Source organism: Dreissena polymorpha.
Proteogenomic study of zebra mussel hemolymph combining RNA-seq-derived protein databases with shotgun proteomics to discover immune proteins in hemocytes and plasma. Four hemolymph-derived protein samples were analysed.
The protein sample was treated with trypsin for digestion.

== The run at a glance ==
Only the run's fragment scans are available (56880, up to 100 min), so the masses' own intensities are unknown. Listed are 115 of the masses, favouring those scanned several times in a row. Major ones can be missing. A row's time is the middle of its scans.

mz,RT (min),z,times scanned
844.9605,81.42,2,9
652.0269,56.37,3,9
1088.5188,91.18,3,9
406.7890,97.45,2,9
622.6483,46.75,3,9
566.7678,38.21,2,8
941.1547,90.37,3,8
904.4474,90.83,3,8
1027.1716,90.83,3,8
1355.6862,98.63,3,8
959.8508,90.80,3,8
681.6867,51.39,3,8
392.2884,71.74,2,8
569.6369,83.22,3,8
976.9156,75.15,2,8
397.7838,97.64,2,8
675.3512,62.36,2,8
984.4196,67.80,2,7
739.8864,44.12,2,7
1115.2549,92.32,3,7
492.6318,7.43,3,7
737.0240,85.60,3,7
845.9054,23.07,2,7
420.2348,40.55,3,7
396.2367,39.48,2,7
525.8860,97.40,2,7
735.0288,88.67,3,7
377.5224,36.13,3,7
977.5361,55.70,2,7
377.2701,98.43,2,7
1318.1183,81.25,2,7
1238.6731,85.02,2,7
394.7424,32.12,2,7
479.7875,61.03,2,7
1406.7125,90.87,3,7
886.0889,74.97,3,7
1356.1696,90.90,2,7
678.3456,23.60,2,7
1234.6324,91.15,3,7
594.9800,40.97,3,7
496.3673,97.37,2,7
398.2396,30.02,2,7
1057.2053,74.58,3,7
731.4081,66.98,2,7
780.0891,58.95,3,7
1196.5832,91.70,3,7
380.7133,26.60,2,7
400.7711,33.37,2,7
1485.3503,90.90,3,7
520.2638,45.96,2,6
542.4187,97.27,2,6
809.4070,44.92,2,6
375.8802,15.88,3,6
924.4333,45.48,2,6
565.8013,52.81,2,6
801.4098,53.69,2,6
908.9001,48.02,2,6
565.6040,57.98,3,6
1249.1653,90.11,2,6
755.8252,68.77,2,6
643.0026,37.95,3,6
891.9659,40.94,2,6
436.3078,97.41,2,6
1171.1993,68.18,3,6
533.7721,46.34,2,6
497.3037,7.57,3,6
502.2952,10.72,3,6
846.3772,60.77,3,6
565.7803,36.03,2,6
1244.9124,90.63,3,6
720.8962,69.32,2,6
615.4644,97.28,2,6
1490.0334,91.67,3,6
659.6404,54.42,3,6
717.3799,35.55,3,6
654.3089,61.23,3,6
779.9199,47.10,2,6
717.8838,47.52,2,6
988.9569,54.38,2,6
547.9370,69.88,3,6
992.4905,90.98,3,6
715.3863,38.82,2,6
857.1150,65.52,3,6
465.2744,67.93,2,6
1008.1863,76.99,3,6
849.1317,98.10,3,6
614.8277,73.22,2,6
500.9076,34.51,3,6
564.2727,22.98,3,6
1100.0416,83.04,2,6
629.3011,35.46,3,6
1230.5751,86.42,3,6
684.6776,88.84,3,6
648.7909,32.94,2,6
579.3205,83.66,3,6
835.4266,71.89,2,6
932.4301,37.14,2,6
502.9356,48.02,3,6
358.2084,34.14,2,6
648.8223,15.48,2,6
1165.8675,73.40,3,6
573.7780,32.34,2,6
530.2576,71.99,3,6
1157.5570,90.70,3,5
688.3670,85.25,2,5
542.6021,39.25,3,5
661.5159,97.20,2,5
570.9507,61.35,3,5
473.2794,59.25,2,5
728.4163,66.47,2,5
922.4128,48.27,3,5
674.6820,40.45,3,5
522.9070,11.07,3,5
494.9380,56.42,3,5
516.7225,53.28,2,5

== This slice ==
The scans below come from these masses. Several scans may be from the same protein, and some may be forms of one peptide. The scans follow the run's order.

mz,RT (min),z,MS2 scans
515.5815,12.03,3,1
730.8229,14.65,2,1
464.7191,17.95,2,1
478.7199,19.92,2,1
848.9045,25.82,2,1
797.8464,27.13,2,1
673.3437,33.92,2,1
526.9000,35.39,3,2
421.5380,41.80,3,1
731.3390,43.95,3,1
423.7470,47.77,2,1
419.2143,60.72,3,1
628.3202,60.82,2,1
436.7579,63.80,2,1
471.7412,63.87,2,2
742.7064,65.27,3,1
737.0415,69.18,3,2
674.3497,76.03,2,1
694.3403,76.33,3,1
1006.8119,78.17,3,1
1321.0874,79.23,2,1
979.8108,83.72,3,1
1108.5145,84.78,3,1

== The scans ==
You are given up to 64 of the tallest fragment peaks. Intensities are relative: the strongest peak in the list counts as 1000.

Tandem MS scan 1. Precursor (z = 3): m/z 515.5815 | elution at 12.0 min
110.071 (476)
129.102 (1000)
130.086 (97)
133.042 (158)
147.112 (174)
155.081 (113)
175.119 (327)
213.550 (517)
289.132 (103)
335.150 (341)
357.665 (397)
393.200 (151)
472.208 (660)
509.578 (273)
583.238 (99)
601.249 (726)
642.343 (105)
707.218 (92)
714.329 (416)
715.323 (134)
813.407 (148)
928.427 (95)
Ions assigned: 175.119 y1+ +R, 335.150 y2+ +C(+57.02), 472.208 y3+ +H, 601.249 y4+ +E, 714.329 y5+ +L, 357.665 y5++, 813.407 y6+ +V, 928.427 y7+ +D, 583.238 y4-H2O+, 509.578 precursor-H2O+++, 289.132 internal C(+57.02)K, 110.071 imm. H, 133.042 imm. C(cam)
Proposed peptides:
  EAC(+57.02)KKDVLEHC(+57.02)R [0.99]
From: Golgi apparatus protein 1 (DPMN_176565, A0A9D4E750)

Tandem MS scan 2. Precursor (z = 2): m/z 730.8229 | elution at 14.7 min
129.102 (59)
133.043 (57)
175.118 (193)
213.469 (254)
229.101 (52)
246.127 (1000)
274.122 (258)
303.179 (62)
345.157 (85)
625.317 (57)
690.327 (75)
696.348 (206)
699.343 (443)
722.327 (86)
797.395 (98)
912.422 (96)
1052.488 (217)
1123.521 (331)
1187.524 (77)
Ions assigned: 175.118 y1+ +R, 303.179 y2+ +Q, 625.317 y6+, 696.348 y7+ +A, 797.395 y8+ +T, 912.422 y9+ +D, 1187.524 y12+ +AGM(+15.99), 274.122 b2+ +C(+57.02)I, 345.157 b3+ +A, 1052.488 y11-CH4SO+, 1123.521 y12-CH4SO+, 133.043 a1+, 246.127 a2+
Proposed peptides:
  C(+57.02)IAGM(+15.99)DTAGGHAQR [0.99]
From: Golgi apparatus protein 1 (DPMN_176565, A0A9D4E750)

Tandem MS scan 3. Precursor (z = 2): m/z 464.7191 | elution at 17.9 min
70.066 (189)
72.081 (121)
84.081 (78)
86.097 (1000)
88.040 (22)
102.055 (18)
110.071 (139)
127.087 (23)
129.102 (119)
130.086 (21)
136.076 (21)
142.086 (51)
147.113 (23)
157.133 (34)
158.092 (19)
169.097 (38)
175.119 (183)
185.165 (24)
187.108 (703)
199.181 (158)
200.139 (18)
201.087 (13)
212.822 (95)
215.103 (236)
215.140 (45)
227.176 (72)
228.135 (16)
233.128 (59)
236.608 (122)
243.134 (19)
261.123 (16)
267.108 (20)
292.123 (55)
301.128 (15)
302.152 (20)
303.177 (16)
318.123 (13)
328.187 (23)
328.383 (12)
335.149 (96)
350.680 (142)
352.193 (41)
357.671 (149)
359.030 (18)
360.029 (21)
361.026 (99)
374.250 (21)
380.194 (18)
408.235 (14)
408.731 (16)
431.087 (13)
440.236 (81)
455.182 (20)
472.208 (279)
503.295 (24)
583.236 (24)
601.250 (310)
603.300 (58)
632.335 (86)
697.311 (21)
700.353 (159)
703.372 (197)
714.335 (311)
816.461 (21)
Compared with scan 1, this peptide measures about 616.30 Da lighter. Shared peaks include that scan's y1+, y2+, y3+, y4+, y5+ and y5++.
Ions assigned: 175.119 y1+ +R, 335.149 y2+ +C(+57.02), 472.208 y3+ +H, 601.250 y4+ +E, 301.128 y4++, 714.335 y5+ +L, 357.671 y5++, 215.103 b2+ +DV, 328.187 b3+ +L, 158.092 y1-NH3+, 318.123 y2-NH3+, 455.182 y3-NH3+, 583.236 y4-H2O+, 292.123 y4-H2O++, 697.311 y5-NH3+, 88.040 a1+, 187.108 a2+, 215.140 internal LE-CO, 243.134 internal LE, 267.108 internal EH, 380.194 internal LEH, 72.081 imm. V, 86.097 imm. L/I, 102.055 imm. E, 110.071 imm. H
Proposed peptides:
  DVLEHC(+57.02)R [0.99]
From: Golgi apparatus protein 1 (DPMN_176565, A0A9D4E750)
Probable co-eluting peptide: LLAEEAKR (2+, m/z 465.27): 227.176 b2+, 374.250 y3+, 503.295 y4+, 632.335 y5+, 703.372 y6+, 816.461 y7+

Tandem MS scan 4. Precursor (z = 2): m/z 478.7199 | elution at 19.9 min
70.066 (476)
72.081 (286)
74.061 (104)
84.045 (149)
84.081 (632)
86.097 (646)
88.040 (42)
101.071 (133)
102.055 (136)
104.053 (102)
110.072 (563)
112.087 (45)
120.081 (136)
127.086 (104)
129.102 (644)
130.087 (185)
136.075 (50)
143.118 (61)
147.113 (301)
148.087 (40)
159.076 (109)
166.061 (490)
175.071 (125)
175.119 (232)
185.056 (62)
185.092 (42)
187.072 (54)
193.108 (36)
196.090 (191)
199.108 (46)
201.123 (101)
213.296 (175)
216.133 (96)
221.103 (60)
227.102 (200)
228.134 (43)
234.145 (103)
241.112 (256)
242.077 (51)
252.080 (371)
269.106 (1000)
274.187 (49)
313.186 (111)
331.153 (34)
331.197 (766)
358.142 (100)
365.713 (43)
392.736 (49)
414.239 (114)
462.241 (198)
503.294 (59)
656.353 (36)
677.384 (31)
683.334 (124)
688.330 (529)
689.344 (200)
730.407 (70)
Ions assigned: 147.113 y1+ +K, 234.145 y2+ +S, 331.197 y3+ +P, 462.241 y4+ +M, 688.330 y6+ +PE, 269.106 b2+ +MH, 129.102 y1-H2O+, 130.087 y1-NH3+, 216.133 y2-H2O+, 313.186 y3-H2O+, 241.112 a2+, 185.092 internal PS, 199.108 internal PE-CO, 227.102 internal PE, 358.142 internal PEM, 70.066 imm. P, 84.045 imm. E-H2O, 84.081 imm. K-NH3, 102.055 imm. E, 104.053 imm. M, 110.072 imm. H
Proposed peptides:
  MHPEMPSK [0.99]
From: Golgi apparatus protein 1 (DPMN_176565, A0A9D4E750)

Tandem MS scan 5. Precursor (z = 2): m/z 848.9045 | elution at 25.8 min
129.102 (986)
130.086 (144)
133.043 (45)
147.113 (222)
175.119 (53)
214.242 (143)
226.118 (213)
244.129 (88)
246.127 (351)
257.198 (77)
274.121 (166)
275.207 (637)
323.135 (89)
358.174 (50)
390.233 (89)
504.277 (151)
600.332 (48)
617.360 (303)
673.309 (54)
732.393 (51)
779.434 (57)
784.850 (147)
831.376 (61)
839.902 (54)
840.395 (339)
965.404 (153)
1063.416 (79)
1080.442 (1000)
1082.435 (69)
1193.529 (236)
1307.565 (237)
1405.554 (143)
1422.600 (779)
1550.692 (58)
Ions assigned: 147.113 y1+ +K, 275.207 y2+ +K, 390.233 y3+ +D, 504.277 y4+ +N, 617.360 y5+ +I, 732.393 y6+ +D, 274.121 b2+ +C(+57.02)L, 673.309 b5+ +QDR, 965.404 b7+ +YE, 1080.442 b8+ +D, 1193.529 b9+ +I, 1307.565 b10+ +N, 1422.600 b11+ +D, 1550.692 b12+ +K, 129.102 y1-H2O+, 130.086 y1-NH3+, 257.198 y2-H2O+, 600.332 y5-NH3+, 1063.416 b8-NH3+, 1405.554 b11-NH3+, 133.043 a1+, 246.127 a2+, 839.902 precursor-H2O++, 840.395 precursor-NH3++, 244.129 internal DK, 358.174 internal NDK
Proposed peptides:
  C(+57.02)LQDRYEDINDKK [0.99]
From: Golgi apparatus protein 1 (DPMN_176565, A0A9D4E750)

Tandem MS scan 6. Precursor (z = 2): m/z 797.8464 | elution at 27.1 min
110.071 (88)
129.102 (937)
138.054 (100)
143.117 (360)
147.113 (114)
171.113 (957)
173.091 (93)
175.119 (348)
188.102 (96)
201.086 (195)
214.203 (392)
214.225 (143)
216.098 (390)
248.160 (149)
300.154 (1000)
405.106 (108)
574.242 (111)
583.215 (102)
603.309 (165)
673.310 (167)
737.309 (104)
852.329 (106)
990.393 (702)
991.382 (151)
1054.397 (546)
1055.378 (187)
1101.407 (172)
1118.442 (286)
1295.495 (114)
Ions assigned: 175.119 y1+ +R, 574.242 y4+ +HM(+15.99)D, 737.309 y5+ +Y, 852.329 y6+ +D, 1054.397 y8+ +SD, 171.113 b2+ +VA, 300.154 b3+ +E, 990.393 y8-CH4SO+, 1118.442 y9-CH4SO+, 583.215 y9-NH3++, 143.117 a2+, 173.091 internal AE-CO, 188.102 internal QS-CO, 201.086 internal AE, 216.098 internal QS, 110.071 imm. H
Proposed peptides:
  VAELQSDDYHM(+15.99)DR [0.99]
From: Golgi apparatus protein 1 (DPMN_176565, A0A9D4E750)

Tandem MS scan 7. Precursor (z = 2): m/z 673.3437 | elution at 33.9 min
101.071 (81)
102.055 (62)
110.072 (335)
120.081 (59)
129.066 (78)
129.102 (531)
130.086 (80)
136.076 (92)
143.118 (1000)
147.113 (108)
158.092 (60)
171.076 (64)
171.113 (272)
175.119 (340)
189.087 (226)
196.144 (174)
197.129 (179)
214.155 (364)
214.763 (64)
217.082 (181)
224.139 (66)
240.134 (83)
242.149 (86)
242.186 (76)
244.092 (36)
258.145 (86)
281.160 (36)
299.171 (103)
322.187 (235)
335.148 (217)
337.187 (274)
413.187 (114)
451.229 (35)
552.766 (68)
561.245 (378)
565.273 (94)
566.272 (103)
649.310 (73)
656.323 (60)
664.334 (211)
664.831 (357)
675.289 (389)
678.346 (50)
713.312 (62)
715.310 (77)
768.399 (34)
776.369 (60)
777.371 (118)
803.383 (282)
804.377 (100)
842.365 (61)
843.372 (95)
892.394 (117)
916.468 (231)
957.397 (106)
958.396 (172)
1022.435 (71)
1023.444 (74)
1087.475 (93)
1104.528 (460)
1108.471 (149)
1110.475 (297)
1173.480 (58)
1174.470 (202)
Ions assigned: 175.119 y1+ +R, 335.148 y2+ +C(+57.02), 561.245 y4+ +PE, 675.289 y5+ +N, 803.383 y6+ +K, 916.468 y7+ +L, 1104.528 y9+ +GM, 552.766 y9++, 242.149 b2+ +QI, 299.171 b3+ +G, 158.092 y1-NH3+, 224.139 b2-H2O+, 281.160 b3-H2O+, 413.187 b4-NH3+, 768.399 b7-NH3+, 101.071 a1+, 214.155 a2+, 664.334 precursor-H2O++, 664.831 precursor-NH3++, 102.055 imm. E
Proposed peptides:
  QIGMLKNPEC(+57.02)R [0.90]
From: Golgi apparatus protein 1 (DPMN_176565, A0A9D4E750)

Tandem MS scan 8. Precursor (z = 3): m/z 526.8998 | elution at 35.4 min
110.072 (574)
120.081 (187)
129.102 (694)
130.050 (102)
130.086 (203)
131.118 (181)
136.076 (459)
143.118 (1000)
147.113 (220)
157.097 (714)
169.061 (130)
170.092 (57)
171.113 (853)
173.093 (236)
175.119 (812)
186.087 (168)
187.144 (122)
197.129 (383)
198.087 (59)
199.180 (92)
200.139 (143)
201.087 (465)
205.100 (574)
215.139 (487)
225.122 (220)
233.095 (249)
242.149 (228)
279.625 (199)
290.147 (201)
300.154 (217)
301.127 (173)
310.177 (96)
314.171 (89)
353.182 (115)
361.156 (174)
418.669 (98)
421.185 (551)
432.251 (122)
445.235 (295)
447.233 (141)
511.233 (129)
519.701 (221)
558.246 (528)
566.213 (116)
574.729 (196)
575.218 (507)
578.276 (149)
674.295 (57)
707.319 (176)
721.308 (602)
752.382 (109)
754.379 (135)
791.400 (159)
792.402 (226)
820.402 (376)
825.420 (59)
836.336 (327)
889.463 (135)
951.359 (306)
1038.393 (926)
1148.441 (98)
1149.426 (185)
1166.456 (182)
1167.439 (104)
Against scan 6, the neutral mass is about 16.00 Da lighter. Recurring here: scan 6's b2+, b3+ and y1+. Shifted by that mass: that scan's y4+ to 558.246, y5+ to 721.308, y6+ to 836.336, y8+ to 1038.393.
Ions assigned: 175.119 y1+ +R, 290.147 y2+ +D, 421.185 y3+ +M, 558.246 y4+ +H, 279.625 y4++, 721.308 y5+ +Y, 361.156 y5++, 836.336 y6+ +D, 418.669 y6++, 951.359 y7+ +D, 1038.393 y8+ +S, 519.701 y8++, 1166.456 y9+ +Q, 171.113 b2+ +VA, 300.154 b3+ +E, 1148.441 y9-H2O+, 1149.426 y9-NH3+, 574.729 y9-H2O++, 575.218 y9-NH3++, 143.118 a2+, 173.093 internal AE-CO, 201.087 internal AE, 242.149 internal LQ, 301.127 internal YH, 314.171 internal AEL, 110.072 imm. H, 136.076 imm. Y
Proposed peptides:
  VAELQSDDYHMDR [0.99]
From: Golgi apparatus protein 1 (DPMN_176565, A0A9D4E750)

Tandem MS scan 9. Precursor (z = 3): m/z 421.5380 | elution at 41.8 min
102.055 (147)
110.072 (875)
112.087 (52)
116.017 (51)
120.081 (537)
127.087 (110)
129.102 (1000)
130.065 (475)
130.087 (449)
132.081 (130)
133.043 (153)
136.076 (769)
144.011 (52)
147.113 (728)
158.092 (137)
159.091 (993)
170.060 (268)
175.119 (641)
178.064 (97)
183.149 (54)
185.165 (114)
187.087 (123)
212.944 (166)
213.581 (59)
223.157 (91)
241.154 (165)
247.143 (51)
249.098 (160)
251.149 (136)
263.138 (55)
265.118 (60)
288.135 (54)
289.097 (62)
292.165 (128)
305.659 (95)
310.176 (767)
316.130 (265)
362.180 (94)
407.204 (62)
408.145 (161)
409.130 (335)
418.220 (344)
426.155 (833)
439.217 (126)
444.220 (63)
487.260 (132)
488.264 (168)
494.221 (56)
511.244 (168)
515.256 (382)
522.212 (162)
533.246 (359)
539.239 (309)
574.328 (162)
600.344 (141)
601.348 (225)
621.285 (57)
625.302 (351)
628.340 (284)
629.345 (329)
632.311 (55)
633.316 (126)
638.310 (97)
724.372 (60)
Ions assigned: 147.113 y1+ +K, 310.176 y2+ +Y, 439.217 y3+ +E, 625.302 y4+ +W, 724.372 y5+ +V, 289.097 b2+ +C(+57.02)Q, 426.155 b3+ +H, 213.581 b3++, 539.239 b4+ +L, 638.310 b5+ +V, 129.102 y1-H2O+, 130.087 y1-NH3+, 292.165 y2-H2O+, 408.145 b3-H2O+, 409.130 b3-NH3+, 522.212 b4-NH3+, 621.285 b5-NH3+, 133.043 a1+, 511.244 a4+, 223.157 internal HL-CO, 251.149 internal HL, 288.135 internal WE-CO, 316.130 internal WE, 102.055 imm. E, 110.072 imm. H, 136.076 imm. Y, 159.091 imm. W
Proposed peptides:
  C(+57.02)QHLVWEYK [0.99]
From: Golgi apparatus protein 1 (DPMN_176565, A0A9D4E750)
Probable co-eluting peptide: TRDAALVDGWR (3+, m/z 420.55): 175.119 y1+, 418.220 y3+, 444.220 b4+, 515.256 b5+, 533.246 y4+, 628.340 b6+, 632.311 y5+

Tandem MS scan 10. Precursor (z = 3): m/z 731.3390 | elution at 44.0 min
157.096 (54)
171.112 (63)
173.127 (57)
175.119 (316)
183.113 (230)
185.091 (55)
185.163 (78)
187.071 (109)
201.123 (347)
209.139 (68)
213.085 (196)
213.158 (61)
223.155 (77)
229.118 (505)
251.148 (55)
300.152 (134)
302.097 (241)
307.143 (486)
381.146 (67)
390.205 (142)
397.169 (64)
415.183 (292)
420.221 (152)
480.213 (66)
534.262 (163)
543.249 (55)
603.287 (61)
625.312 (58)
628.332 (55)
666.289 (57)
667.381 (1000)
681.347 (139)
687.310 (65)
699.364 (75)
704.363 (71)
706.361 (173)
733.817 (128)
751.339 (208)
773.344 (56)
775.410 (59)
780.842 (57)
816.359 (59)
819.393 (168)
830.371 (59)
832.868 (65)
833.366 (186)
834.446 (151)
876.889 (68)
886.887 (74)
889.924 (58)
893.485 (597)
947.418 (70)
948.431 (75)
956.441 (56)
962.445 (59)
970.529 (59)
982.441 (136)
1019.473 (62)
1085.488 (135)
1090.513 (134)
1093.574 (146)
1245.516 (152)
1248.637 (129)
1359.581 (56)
Ions assigned: 307.143 y2+ +C(+57.02)K, 420.221 y3+ +L, 534.262 y4+ +N, 704.363 y6+ +AV, 819.393 y7+ +D, 948.431 y8+ +E, 1085.488 y9+ +H, 543.249 y9++, 1245.516 y10+ +C(+57.02), 751.339 y12++ +KQ, 832.868 y13++ +Y, 982.441 y16++ +ADL, 229.118 b2+ +LD, 300.152 b3+ +A, 687.310 b11++, 886.887 b15++, 397.169 b4-H2O+, 201.123 a2+
Proposed peptides:
  LDADLYKQC(+57.02)HEDAVNLC(+57.02)K [0.99]
From: Golgi apparatus protein 1 (DPMN_176565, A0A9D4E750)

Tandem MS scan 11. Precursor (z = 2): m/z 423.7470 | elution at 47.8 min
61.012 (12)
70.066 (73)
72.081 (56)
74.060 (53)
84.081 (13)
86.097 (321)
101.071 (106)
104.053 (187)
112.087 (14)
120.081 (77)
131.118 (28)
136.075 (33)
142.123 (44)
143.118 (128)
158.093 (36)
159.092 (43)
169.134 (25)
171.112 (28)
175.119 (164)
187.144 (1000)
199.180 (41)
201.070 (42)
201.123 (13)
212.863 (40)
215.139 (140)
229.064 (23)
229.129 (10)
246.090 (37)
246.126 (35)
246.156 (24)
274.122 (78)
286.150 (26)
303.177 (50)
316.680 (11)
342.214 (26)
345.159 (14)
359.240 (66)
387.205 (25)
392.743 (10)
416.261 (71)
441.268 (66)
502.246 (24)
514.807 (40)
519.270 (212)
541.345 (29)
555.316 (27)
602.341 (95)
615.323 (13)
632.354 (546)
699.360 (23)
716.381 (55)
Ions assigned: 175.119 y1+ +R, 246.156 y2+ +A, 359.240 y3+ +L, 519.270 y4+ +C(+57.02), 632.354 y5+ +L, 316.680 y5++, 215.139 b2+ +TI, 158.093 y1-NH3+, 229.129 y2-NH3+, 342.214 y3-NH3+, 502.246 y4-NH3+, 615.323 y5-NH3+, 74.060 a1+, 187.144 a2+, 246.126 internal LC(+57.02)-CO, 274.122 internal LC(+57.02), 345.159 internal C(+57.02)LA, 387.205 internal ILC(+57.02), 86.097 imm. L/I, 112.087 imm. R-NH3
Proposed peptides:
  TILC(+57.02)LAR [0.99]
From: Golgi apparatus protein 1 (DPMN_176565, A0A9D4E750)

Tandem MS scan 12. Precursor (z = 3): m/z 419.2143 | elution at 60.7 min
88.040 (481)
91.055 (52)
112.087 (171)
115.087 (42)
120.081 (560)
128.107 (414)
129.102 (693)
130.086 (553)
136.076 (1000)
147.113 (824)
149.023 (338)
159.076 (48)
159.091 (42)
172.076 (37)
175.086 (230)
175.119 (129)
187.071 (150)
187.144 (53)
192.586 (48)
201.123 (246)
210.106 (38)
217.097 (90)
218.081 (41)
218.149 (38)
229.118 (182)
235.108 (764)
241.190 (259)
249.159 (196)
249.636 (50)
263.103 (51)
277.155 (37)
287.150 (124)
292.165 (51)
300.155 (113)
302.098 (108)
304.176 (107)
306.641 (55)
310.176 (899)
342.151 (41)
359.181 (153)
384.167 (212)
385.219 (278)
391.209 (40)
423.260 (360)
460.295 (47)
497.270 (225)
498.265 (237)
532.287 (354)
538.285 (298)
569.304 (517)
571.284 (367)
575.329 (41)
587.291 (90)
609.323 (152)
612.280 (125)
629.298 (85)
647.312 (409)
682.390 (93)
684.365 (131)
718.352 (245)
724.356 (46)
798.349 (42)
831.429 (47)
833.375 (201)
Ions assigned: 147.113 y1+ +K, 310.176 y2+ +Y, 423.260 y3+ +L, 538.285 y4+ +D, 609.323 y5+ +A, 724.356 y6+ +D, 497.270 y8++ +RL, 263.103 b2+ +DF, 210.106 b3++ +R, 532.287 b4+ +L, 647.312 b5+ +D, 718.352 b6+ +A, 833.375 b7+ +D, 129.102 y1-H2O+, 130.086 y1-NH3+, 292.165 y2-H2O+, 629.298 b5-H2O+, 88.040 a1+, 235.108 a2+, 391.209 a3+, 159.076 internal DA-CO, 187.071 internal DA, 201.123 internal LD-CO, 229.118 internal LD, 249.159 internal LY-CO, 277.155 internal LY, 300.155 internal LDA, 302.098 internal DAD, 304.176 internal FR, 385.219 internal RLD, 112.087 imm. R-NH3, 120.081 imm. F, 136.076 imm. Y
Proposed peptides:
  DFRLDADLYK [0.99]
From: Golgi apparatus protein 1 (DPMN_176565, A0A9D4E750)

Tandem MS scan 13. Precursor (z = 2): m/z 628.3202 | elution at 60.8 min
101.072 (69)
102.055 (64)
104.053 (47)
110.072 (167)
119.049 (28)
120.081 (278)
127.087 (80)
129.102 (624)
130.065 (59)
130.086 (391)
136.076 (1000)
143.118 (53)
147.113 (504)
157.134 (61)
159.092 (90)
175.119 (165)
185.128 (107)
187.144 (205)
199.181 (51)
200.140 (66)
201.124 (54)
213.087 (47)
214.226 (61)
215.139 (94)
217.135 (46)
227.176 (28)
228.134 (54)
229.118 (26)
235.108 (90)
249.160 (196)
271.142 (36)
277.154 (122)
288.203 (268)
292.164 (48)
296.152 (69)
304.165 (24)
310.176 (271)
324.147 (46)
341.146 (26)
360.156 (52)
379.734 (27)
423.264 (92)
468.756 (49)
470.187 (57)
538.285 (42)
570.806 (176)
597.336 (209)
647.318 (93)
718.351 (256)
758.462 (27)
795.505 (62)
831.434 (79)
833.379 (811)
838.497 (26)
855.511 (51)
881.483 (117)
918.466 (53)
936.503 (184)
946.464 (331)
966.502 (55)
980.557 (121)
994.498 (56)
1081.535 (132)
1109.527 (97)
Same neutral mass as scan 12, at another charge and at about the same time. Shared peaks include scan 12's b5+, b6+, b7+, y1+, y2+, y3+ and y4+.
Ions assigned: 147.113 y1+ +K, 310.176 y2+ +Y, 423.264 y3+ +L, 538.285 y4+ +D, 570.806 y9++, 647.318 b5+, 718.351 b6+ +A, 833.379 b7+ +D, 946.464 b8+ +L, 1109.527 b9+ +Y, 129.102 y1-H2O+, 130.086 y1-NH3+, 292.164 y2-H2O+, 235.108 a2+, 918.466 a8+, 1081.535 a9+, 201.124 internal LD-CO, 229.118 internal LD, 249.160 internal LY-CO, 277.154 internal LY, 120.081 imm. F, 136.076 imm. Y
Proposed peptides:
  DFRLDADLYK [0.99]
From: Golgi apparatus protein 1 (DPMN_176565, A0A9D4E750)

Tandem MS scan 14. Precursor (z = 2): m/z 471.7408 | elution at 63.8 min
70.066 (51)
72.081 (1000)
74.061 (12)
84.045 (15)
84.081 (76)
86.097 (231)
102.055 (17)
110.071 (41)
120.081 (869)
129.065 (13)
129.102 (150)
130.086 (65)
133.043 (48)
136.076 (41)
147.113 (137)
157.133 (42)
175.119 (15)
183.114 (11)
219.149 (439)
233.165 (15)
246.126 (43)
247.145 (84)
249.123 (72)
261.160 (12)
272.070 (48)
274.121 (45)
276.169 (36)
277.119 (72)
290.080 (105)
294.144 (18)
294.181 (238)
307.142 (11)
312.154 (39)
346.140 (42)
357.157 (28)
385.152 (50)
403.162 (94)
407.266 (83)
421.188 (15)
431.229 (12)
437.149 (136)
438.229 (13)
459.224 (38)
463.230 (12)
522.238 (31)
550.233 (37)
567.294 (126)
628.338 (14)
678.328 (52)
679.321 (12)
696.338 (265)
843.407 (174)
Ions assigned: 147.113 y1+ +K, 294.181 y2+ +F, 407.266 y3+ +L, 567.294 y4+ +C(+57.02), 696.338 y5+ +E, 843.407 y6+ +F, 247.145 b2+ +VF, 129.102 y1-H2O+, 130.086 y1-NH3+, 276.169 y2-H2O+, 678.328 y5-H2O+, 219.149 a2+, 463.230 precursor-NH3++, 233.165 internal LF-CO, 246.126 internal C(+57.02)L-CO, 249.123 internal FE-CO, 261.160 internal LF, 272.070 internal EC(+57.02)-H2O, 274.121 internal C(+57.02)L, 277.119 internal FE, 290.080 internal EC(+57.02), 385.152 internal EC(+57.02)L-H2O, 403.162 internal EC(+57.02)L, 421.188 internal C(+57.02)LF, 437.149 internal FEC(+57.02), 550.233 internal FEC(+57.02)L, 72.081 imm. V, 84.045 imm. E-H2O, 84.081 imm. K-NH3, 86.097 imm. L/I, 102.055 imm. E, 120.081 imm. F, 133.043 imm. C(cam)
Proposed peptides:
  VFEC(+57.02)LFK [0.99]
From: Golgi apparatus protein 1 (DPMN_176565, A0A9D4E750)

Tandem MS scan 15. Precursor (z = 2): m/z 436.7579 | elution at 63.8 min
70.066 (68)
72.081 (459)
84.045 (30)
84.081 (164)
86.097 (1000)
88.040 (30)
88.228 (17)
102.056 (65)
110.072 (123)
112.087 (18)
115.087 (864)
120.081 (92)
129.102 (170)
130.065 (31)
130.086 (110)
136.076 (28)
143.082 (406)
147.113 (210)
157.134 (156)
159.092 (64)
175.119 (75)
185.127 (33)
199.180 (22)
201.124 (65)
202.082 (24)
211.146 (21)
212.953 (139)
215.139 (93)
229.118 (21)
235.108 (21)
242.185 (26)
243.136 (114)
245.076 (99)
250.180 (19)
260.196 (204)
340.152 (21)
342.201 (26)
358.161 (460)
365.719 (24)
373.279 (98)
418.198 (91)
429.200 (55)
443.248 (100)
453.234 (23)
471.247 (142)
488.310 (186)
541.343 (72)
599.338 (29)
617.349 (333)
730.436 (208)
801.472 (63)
Ions assigned: 147.113 y1+ +K, 260.196 y2+ +L, 373.279 y3+ +L, 488.310 y4+ +D, 617.349 y5+ +E, 730.436 y6+ +L, 365.719 y6++, 801.472 y7+ +A, 143.082 b2+ +AA, 129.102 y1-H2O+, 130.086 y1-NH3+, 242.185 y2-H2O+, 599.338 y5-H2O+, 115.087 a2+, 157.134 internal AL-CO, 185.127 internal AL, 201.124 internal DL-CO, 215.139 internal LE-CO, 229.118 internal DL, 243.136 internal LE, 245.076 internal ED, 340.152 internal LED-H2O, 342.201 internal DLL, 358.161 internal LED, 429.200 internal ALED, 471.247 internal LEDL, 84.045 imm. E-H2O, 84.081 imm. K-NH3, 86.097 imm. L/I, 88.040 imm. D, 102.056 imm. E
Proposed peptides:
  AALEDLLK [0.99]
From: Golgi apparatus protein 1 (DPMN_176565, A0A9D4E750)

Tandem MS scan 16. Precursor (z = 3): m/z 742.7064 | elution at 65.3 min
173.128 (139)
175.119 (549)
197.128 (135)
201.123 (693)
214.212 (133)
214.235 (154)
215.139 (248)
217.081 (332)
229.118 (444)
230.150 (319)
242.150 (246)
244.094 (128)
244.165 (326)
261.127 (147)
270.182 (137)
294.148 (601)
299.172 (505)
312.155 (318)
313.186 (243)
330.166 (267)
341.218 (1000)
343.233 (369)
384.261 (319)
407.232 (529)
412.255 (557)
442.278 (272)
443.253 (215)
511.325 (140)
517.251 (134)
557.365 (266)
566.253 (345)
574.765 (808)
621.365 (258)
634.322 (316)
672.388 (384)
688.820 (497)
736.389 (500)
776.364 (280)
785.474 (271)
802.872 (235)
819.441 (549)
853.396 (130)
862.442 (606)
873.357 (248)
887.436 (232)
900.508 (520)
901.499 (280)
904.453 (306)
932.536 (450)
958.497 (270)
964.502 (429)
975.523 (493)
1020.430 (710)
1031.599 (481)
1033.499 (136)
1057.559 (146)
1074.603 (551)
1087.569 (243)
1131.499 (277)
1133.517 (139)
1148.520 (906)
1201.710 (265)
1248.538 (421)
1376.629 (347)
Ions assigned: 294.148 y2+ +M(+15.99)K, 407.232 y3+ +L, 621.365 y5+ +TI, 736.389 y6+ +D, 964.502 y8+ +DL, 904.453 b7+, 1033.499 b8+ +E, 517.251 b8++, 1148.520 b9+ +D, 574.765 b9++, 1376.629 b11+ +LD, 688.820 b11++, 802.872 b13++ +LD, 853.396 b14++ +T, 230.150 y2-CH4SO+, 343.233 y3-CH4SO+, 557.365 y5-CH4SO+, 672.388 y6-CH4SO+, 785.474 y7-CH4SO+, 900.508 y8-CH4SO+, 1131.499 b9-NH3+, 566.253 b9-NH3++, 312.155 internal LDT-H2O, 330.166 internal LDT, 443.253 internal LDTI
Proposed peptides:
  KFIRDEDEDLDLDTILM(+15.99)K via the M+1 peak [0.99]
From: Golgi apparatus protein 1 (DPMN_176565, A0A9D4E750)

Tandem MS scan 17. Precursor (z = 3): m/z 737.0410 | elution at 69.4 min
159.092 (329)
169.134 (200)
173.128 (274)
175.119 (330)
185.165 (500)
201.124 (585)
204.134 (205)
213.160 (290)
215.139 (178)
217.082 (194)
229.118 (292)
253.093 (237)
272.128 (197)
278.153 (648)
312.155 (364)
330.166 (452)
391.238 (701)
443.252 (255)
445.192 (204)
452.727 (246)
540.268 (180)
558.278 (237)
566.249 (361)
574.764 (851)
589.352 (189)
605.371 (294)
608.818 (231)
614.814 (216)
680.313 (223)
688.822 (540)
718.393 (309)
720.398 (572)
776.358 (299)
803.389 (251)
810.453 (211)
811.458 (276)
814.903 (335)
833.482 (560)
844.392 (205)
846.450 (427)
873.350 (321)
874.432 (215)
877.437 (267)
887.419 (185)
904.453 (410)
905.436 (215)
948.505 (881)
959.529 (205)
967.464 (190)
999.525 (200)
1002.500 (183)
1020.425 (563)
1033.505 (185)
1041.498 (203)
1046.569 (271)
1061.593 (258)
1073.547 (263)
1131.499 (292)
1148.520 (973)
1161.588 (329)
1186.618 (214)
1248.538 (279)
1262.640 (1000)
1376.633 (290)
Ions assigned: 278.153 y2+ +MK, 391.238 y3+ +L, 605.371 y5+ +TI, 720.398 y6+ +D, 833.482 y7+ +L, 948.505 y8+ +D, 1061.593 y9+ +L, 967.464 y16++, 904.453 b7+, 452.727 b7++, 1033.505 b8+ +E, 1148.520 b9+ +D, 574.764 b9++, 1376.633 b11+ +LD, 688.822 b11++, 887.419 b7-NH3+, 1131.499 b9-NH3+, 566.249 b9-NH3++, 680.313 b11-NH3++, 844.392 b14-H2O++, 201.124 internal DL-CO, 215.139 internal TI, 217.082 internal DT, 229.118 internal DL, 312.155 internal LDT-H2O, 330.166 internal LDT, 443.252 internal LDTI, 445.192 internal DLDT
Proposed peptides:
  KFIRDEDEDLDLDTILMK [0.99]
From: Golgi apparatus protein 1 (DPMN_176565, A0A9D4E750)

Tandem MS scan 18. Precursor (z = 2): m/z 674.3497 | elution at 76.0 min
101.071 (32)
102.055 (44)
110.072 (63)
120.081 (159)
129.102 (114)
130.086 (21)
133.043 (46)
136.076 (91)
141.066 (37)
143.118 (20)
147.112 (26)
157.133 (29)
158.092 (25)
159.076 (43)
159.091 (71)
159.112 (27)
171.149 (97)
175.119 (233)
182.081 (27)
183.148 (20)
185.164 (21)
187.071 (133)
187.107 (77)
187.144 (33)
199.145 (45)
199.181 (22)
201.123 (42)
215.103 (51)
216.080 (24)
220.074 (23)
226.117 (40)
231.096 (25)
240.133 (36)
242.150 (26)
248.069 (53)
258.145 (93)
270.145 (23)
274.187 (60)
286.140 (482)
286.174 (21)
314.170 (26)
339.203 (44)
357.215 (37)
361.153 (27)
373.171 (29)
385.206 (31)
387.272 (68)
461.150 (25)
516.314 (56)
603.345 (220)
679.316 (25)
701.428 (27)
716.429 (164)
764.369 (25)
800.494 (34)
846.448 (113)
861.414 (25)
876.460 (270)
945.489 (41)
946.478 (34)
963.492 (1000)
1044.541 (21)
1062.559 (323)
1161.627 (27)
Ions assigned: 175.119 y1+ +R, 274.187 y2+ +V, 387.272 y3+ +I, 516.314 y4+ +E, 603.345 y5+ +S, 716.429 y6+ +L, 876.460 y7+ +C(+57.02), 963.492 y8+ +S, 1062.559 y9+ +V, 1161.627 y10+ +V, 187.071 b2+ +AD, 286.140 b3+ +V, 385.206 b4+ +V, 158.092 y1-NH3+, 945.489 y8-H2O+, 1044.541 y9-H2O+, 159.076 a2+, 258.145 a3+, 357.215 a4+, 159.112 internal VS-CO, 171.149 internal VV-CO, 187.107 internal VS, 199.145 internal VV, 201.123 internal LS, 215.103 internal DV, 220.074 internal SC(+57.02)-CO, 248.069 internal SC(+57.02), 286.174 internal VVS, 314.170 internal DVV, 361.153 internal SC(+57.02)L, 102.055 imm. E, 133.043 imm. C(cam)
Proposed peptides:
  ADVVSC(+57.02)LSEIVR [0.99]
From: Golgi apparatus protein 1 (DPMN_176565, A0A9D4E750)

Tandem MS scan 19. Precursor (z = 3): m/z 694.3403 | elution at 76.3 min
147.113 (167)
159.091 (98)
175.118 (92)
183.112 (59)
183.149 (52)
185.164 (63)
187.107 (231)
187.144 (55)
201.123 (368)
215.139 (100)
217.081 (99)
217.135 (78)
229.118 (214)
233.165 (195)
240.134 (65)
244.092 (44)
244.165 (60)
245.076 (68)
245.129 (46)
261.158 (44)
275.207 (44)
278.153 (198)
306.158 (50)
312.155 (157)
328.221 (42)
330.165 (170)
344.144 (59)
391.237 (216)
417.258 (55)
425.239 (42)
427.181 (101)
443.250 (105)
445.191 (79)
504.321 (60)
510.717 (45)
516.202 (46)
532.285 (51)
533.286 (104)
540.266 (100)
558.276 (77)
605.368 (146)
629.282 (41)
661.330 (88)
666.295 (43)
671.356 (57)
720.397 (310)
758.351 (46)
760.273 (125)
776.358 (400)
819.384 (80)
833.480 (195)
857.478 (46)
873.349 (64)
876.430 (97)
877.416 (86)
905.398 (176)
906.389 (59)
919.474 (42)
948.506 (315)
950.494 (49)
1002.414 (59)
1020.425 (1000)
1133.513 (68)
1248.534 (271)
Compared with scan 17, this peptide measures about 128.10 Da lighter. Shared peaks include that scan's y2+, y3+, y5+, y6+, y7+ and y8+. Shifted by that mass, divided by the ion's charge: that scan's b7+ to 776.358 (b6+ here), b8+ to 905.398 (b7+ here), b9+ to 1020.425 (b8+ here), b9++ to 510.717 (b8++ here), b11+ to 1248.534 (b10+ here).
Ions assigned: 147.113 y1+ +K, 278.153 y2+ +M, 391.237 y3+ +L, 504.321 y4+ +I, 605.368 y5+ +T, 720.397 y6+ +D, 833.480 y7+ +L, 948.506 y8+ +D, 261.158 b2+ +FI, 417.258 b3+ +R, 532.285 b4+ +D, 661.330 b5+ +E, 776.358 b6+ +D, 905.398 b7+ +E, 1020.425 b8+ +D, 510.717 b8++, 1133.513 b9+ +L, 1248.534 b10+ +D, 758.351 b6-H2O+, 1002.414 b8-H2O+, 233.165 a2+, 187.144 internal TI-CO, 201.123 internal DL-CO, 215.139 internal TI, 217.081 internal DT, 229.118 internal DL, 245.076 internal DE, 312.155 internal LDT-H2O, 328.221 internal TIL, 330.165 internal LDT, 344.144 internal DLD, 443.250 internal LDTI, 445.191 internal DLDT, 516.202 internal RDED
Proposed peptides:
  FIRDEDEDLDLDTILMK [0.99]
From: Golgi apparatus protein 1 (DPMN_176565, A0A9D4E750)

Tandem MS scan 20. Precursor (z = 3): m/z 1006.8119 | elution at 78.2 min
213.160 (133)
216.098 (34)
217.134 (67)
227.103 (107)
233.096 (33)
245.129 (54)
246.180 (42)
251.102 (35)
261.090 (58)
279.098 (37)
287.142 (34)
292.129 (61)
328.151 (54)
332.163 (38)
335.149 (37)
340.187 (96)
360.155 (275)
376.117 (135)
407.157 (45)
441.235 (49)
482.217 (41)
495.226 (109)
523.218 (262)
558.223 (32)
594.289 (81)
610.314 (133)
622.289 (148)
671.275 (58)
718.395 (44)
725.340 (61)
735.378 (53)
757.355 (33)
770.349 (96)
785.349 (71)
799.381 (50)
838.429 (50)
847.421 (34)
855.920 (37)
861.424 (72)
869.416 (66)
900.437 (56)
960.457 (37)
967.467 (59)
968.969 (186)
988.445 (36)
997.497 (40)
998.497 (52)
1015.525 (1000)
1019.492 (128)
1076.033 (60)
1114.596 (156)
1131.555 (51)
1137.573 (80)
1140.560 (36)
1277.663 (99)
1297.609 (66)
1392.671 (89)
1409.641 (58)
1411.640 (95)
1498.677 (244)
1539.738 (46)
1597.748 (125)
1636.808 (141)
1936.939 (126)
Ions assigned: 335.149 y2+ +C(+57.02)R, 482.217 y3+ +F, 610.314 y4+ +K, 725.340 y5+ +D, 838.429 y6+ +I, 967.467 y7+ +E, 1137.573 y9+ +GL, 1297.609 y10+ +C(+57.02), 1411.640 y11+ +N, 1498.677 y12+ +S, 1597.748 y13+ +V, 799.381 y13++, 855.920 y14++ +I, 1936.939 y16+ +PE, 968.969 y16++, 1019.492 y17++ +T, 1076.033 y18++ +I, 332.163 b3+ +SLM, 960.457 y16-NH3++, 1131.555 y19-NH3++, 558.223 b5-H2O+, 328.151 internal TPE, 340.187 internal PEI, 376.117 internal MED, 407.157 internal DYQ, 441.235 internal ITPE
Proposed peptides:
  SLMEDYQITPEIVSNC(+57.02)GLEIDKFC(+57.02)R via the M+1 peak [0.70]
  SLMEDYQ(+0.98)ITPEIVSNC(+57.02)GLEIDKFC(+57.02)R [0.25]
A deamidated peptide is hard to tell from a heavier isotope of the unmodified one.
From: Golgi apparatus protein 1 (DPMN_176565, A0A9D4E750)

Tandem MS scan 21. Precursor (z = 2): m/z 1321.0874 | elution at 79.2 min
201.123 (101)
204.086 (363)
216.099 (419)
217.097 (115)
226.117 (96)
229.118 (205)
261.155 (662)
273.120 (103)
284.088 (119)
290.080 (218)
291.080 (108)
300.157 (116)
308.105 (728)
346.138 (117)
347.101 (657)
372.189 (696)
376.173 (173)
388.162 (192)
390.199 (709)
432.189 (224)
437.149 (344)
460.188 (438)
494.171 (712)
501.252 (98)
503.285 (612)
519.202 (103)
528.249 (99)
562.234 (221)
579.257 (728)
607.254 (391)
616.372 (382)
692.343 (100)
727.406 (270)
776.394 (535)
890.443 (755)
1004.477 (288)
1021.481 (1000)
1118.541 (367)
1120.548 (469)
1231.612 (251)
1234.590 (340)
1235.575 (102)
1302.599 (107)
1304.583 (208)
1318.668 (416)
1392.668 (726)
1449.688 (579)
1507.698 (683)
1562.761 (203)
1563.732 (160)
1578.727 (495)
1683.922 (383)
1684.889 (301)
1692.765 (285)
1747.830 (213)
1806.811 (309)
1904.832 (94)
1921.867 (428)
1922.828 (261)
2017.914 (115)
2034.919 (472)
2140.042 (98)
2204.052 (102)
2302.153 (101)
Ions assigned: 261.155 y2+ +NK, 390.199 y3+ +E, 503.285 y4+ +I, 616.372 y5+ +L, 776.394 y6+ +C(+57.02), 890.443 y7+ +N, 1021.481 y8+ +M, 1120.548 y9+ +V, 1234.590 y10+ +N, 1392.668 y12+ +AS, 1507.698 y13+ +D, 1578.727 y14+ +A, 1692.765 y15+ +N, 1806.811 y16+ +N, 2034.919 y18+ +LD, 308.105 b2+ +FC(+57.02), 437.149 b3+ +E, 494.171 b4+ +G, 607.254 b5+ +I, 372.189 y3-H2O+, 1304.583 y11-NH3+, 1904.832 y17-NH3+, 2017.914 y18-NH3+, 579.257 a5+, 201.123 internal LD-CO, 229.118 internal LD, 273.120 internal ASN, 290.080 internal C(+57.02)E, 300.157 internal EGI, 347.101 internal C(+57.02)EG, 388.162 internal NC(+57.02)L, 432.189 internal SNVM, 460.188 internal C(+57.02)EGI, 501.252 internal NC(+57.02)LI, 519.202 internal MNC(+57.02)L
Proposed peptides:
  FC(+57.02)EGILDNNADASNVMNC(+57.02)LIENK [0.99]
From: Golgi apparatus protein 1 (DPMN_176565, A0A9D4E750)

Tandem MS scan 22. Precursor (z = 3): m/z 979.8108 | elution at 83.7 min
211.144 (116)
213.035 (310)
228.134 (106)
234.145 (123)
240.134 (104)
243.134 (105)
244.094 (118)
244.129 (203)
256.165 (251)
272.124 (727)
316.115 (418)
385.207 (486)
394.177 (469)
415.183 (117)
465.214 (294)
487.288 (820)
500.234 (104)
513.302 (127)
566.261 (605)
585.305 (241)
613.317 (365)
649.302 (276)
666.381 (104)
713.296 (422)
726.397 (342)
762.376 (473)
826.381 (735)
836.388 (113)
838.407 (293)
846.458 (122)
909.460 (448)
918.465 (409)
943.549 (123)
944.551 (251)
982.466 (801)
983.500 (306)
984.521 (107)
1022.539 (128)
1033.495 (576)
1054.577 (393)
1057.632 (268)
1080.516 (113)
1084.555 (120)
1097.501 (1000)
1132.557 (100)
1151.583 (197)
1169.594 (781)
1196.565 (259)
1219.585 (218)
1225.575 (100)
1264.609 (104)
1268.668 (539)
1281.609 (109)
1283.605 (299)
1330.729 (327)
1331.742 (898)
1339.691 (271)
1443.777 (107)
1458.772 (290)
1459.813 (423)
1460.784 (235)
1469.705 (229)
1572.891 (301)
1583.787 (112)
Ions assigned: 234.145 y2+ +SK, 394.177 y3+ +C(+57.02), 465.214 y4+ +A, 566.261 y5+ +T, 713.296 y6+ +M(+15.99), 826.381 y7+ +L, 982.466 y9+ +GV, 1097.501 y10+ +D, 1196.565 y11+ +V, 1283.605 y12+ +S, 1219.585 y23++, 256.165 b3+ +AAL, 385.207 b4+ +E, 500.234 b5+ +D, 613.317 b6+ +L, 726.397 b7+ +L, 1054.577 b10+ +KEA, 1169.594 b11+ +D, 585.305 b11++, 1268.668 b12+ +V, 1339.691 b13+ +A, 1583.787 b15+ +ED, 762.376 y7-CH4SO+, 918.465 y9-CH4SO+, 1033.495 y10-CH4SO+, 1132.557 y11-CH4SO+, 1151.583 b11-H2O+, 243.134 internal LE, 272.124 internal VDG, 316.115 internal EAD, 415.183 internal EADV
Proposed peptides:
  AALEDLLKEADVAEDASVDGVLM(+15.99)TAC(+57.02)SK [0.99]
From: Golgi apparatus protein 1 (DPMN_176565, A0A9D4E750)

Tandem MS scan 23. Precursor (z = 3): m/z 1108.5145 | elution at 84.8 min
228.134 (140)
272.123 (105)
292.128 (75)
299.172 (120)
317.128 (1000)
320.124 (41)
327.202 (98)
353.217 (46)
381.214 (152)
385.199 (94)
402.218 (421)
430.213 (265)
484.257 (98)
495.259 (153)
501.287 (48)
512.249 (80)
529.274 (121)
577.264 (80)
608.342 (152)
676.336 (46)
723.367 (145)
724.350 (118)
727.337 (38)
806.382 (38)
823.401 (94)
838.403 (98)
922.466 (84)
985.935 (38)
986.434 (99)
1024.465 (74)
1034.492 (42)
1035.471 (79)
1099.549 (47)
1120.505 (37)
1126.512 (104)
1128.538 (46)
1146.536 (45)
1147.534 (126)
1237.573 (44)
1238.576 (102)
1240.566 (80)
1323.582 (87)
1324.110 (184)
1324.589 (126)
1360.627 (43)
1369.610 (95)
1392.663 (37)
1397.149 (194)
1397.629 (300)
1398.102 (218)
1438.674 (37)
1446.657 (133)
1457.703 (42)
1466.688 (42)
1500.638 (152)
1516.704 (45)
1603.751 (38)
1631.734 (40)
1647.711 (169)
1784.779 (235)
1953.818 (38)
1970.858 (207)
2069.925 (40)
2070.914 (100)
Ions assigned: 381.214 y3+ +SFK, 495.259 y4+ +N, 608.342 y5+ +I, 723.367 y6+ +D, 838.403 y7+ +D, 1126.512 y9+ +C(+57.02)K, 1240.566 y10+ +N, 1369.610 y11+ +E, 1500.638 y12+ +M, 1647.711 y13+ +F, 1784.779 y14+ +H, 1970.858 y15+ +W, 985.935 y15++, 2069.925 y16+ +V, 1035.471 y16++, 1237.573 y19++ +YQL, 1323.582 y21++ +GD, 1397.149 y22++ +F, 1446.657 y23++ +V, 317.128 b3+ +MAN, 430.213 b4+ +I, 529.274 b5+ +V, 1953.818 y15-NH3+, 1147.534 y18-NH3++, 512.249 b5-NH3+, 402.218 a4+, 501.287 a5+, 228.134 internal NI, 292.128 internal YQ, 299.172 internal ANI, 320.124 internal FGD, 327.202 internal NIV, 986.434 y15++ isotope, 2070.914 y16+ isotope
Proposed peptides:
  MANIVFGDYQLVWHFMENC(+57.02)KDDINSFK via the M+2 peak [0.99]
From: Golgi apparatus protein 1 (DPMN_176565, A0A9D4E750)

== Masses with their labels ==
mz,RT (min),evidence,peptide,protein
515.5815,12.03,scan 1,EAC(+57.02)KKDVLEHC(+57.02)R,Golgi apparatus protein 1 (A0A9D4E750)
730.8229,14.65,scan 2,C(+57.02)IAGM(+15.99)DTAGGHAQR,Golgi apparatus protein 1 (A0A9D4E750)
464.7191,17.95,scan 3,DVLEHC(+57.02)R,Golgi apparatus protein 1 (A0A9D4E750)
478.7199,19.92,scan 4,MHPEMPSK,Golgi apparatus protein 1 (A0A9D4E750)
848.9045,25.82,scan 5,C(+57.02)LQDRYEDINDKK,Golgi apparatus protein 1 (A0A9D4E750)
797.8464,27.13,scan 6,VAELQSDDYHM(+15.99)DR,Golgi apparatus protein 1 (A0A9D4E750)
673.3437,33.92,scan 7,QIGMLKNPEC(+57.02)R,Golgi apparatus protein 1 (A0A9D4E750)
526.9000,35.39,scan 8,VAELQSDDYHMDR,Golgi apparatus protein 1 (A0A9D4E750)
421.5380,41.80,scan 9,C(+57.02)QHLVWEYK,Golgi apparatus protein 1 (A0A9D4E750)
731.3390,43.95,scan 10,LDADLYKQC(+57.02)HEDAVNLC(+57.02)K,Golgi apparatus protein 1 (A0A9D4E750)
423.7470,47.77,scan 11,TILC(+57.02)LAR,Golgi apparatus protein 1 (A0A9D4E750)
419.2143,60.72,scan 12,DFRLDADLYK,Golgi apparatus protein 1 (A0A9D4E750)
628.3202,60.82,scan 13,DFRLDADLYK,Golgi apparatus protein 1 (A0A9D4E750)
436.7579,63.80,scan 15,AALEDLLK,Golgi apparatus protein 1 (A0A9D4E750)
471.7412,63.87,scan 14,VFEC(+57.02)LFK,Golgi apparatus protein 1 (A0A9D4E750)
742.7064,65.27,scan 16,KFIRDEDEDLDLDTILM(+15.99)K via the M+1 peak,Golgi apparatus protein 1 (A0A9D4E750)
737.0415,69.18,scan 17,KFIRDEDEDLDLDTILMK,Golgi apparatus protein 1 (A0A9D4E750)
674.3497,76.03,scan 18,ADVVSC(+57.02)LSEIVR,Golgi apparatus protein 1 (A0A9D4E750)
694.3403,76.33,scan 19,FIRDEDEDLDLDTILMK,Golgi apparatus protein 1 (A0A9D4E750)
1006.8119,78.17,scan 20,SLMEDYQITPEIVSNC(+57.02)GLEIDKFC(+57.02)R via the M+1 peak (uncertain),Golgi apparatus protein 1 (A0A9D4E750)
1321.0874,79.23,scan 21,FC(+57.02)EGILDNNADASNVMNC(+57.02)LIENK,Golgi apparatus protein 1 (A0A9D4E750)
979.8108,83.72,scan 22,AALEDLLKEADVAEDASVDGVLM(+15.99)TAC(+57.02)SK,Golgi apparatus protein 1 (A0A9D4E750)
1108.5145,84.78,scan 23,MANIVFGDYQLVWHFMENC(+57.02)KDDINSFK via the M+2 peak,Golgi apparatus protein 1 (A0A9D4E750)

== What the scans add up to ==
- Scans 1, 2, 3, 4, 5, 6, 7, 8, 9, 10, 11, 12, 13, 14, 15, 16, 17, 18, 19, 20, 21, 22 and 23: 20 peptides of Golgi apparatus protein 1 (DPMN_176565, A0A9D4E750). These scans cover residues 7-15, 75-101, 118-135, 141-153, 177-183, 186-193, 228-241, 272-296, 344-371, 416-436, 549-561, 568-585, 594-616, 648-659 and 665-676 of its 1083 residues.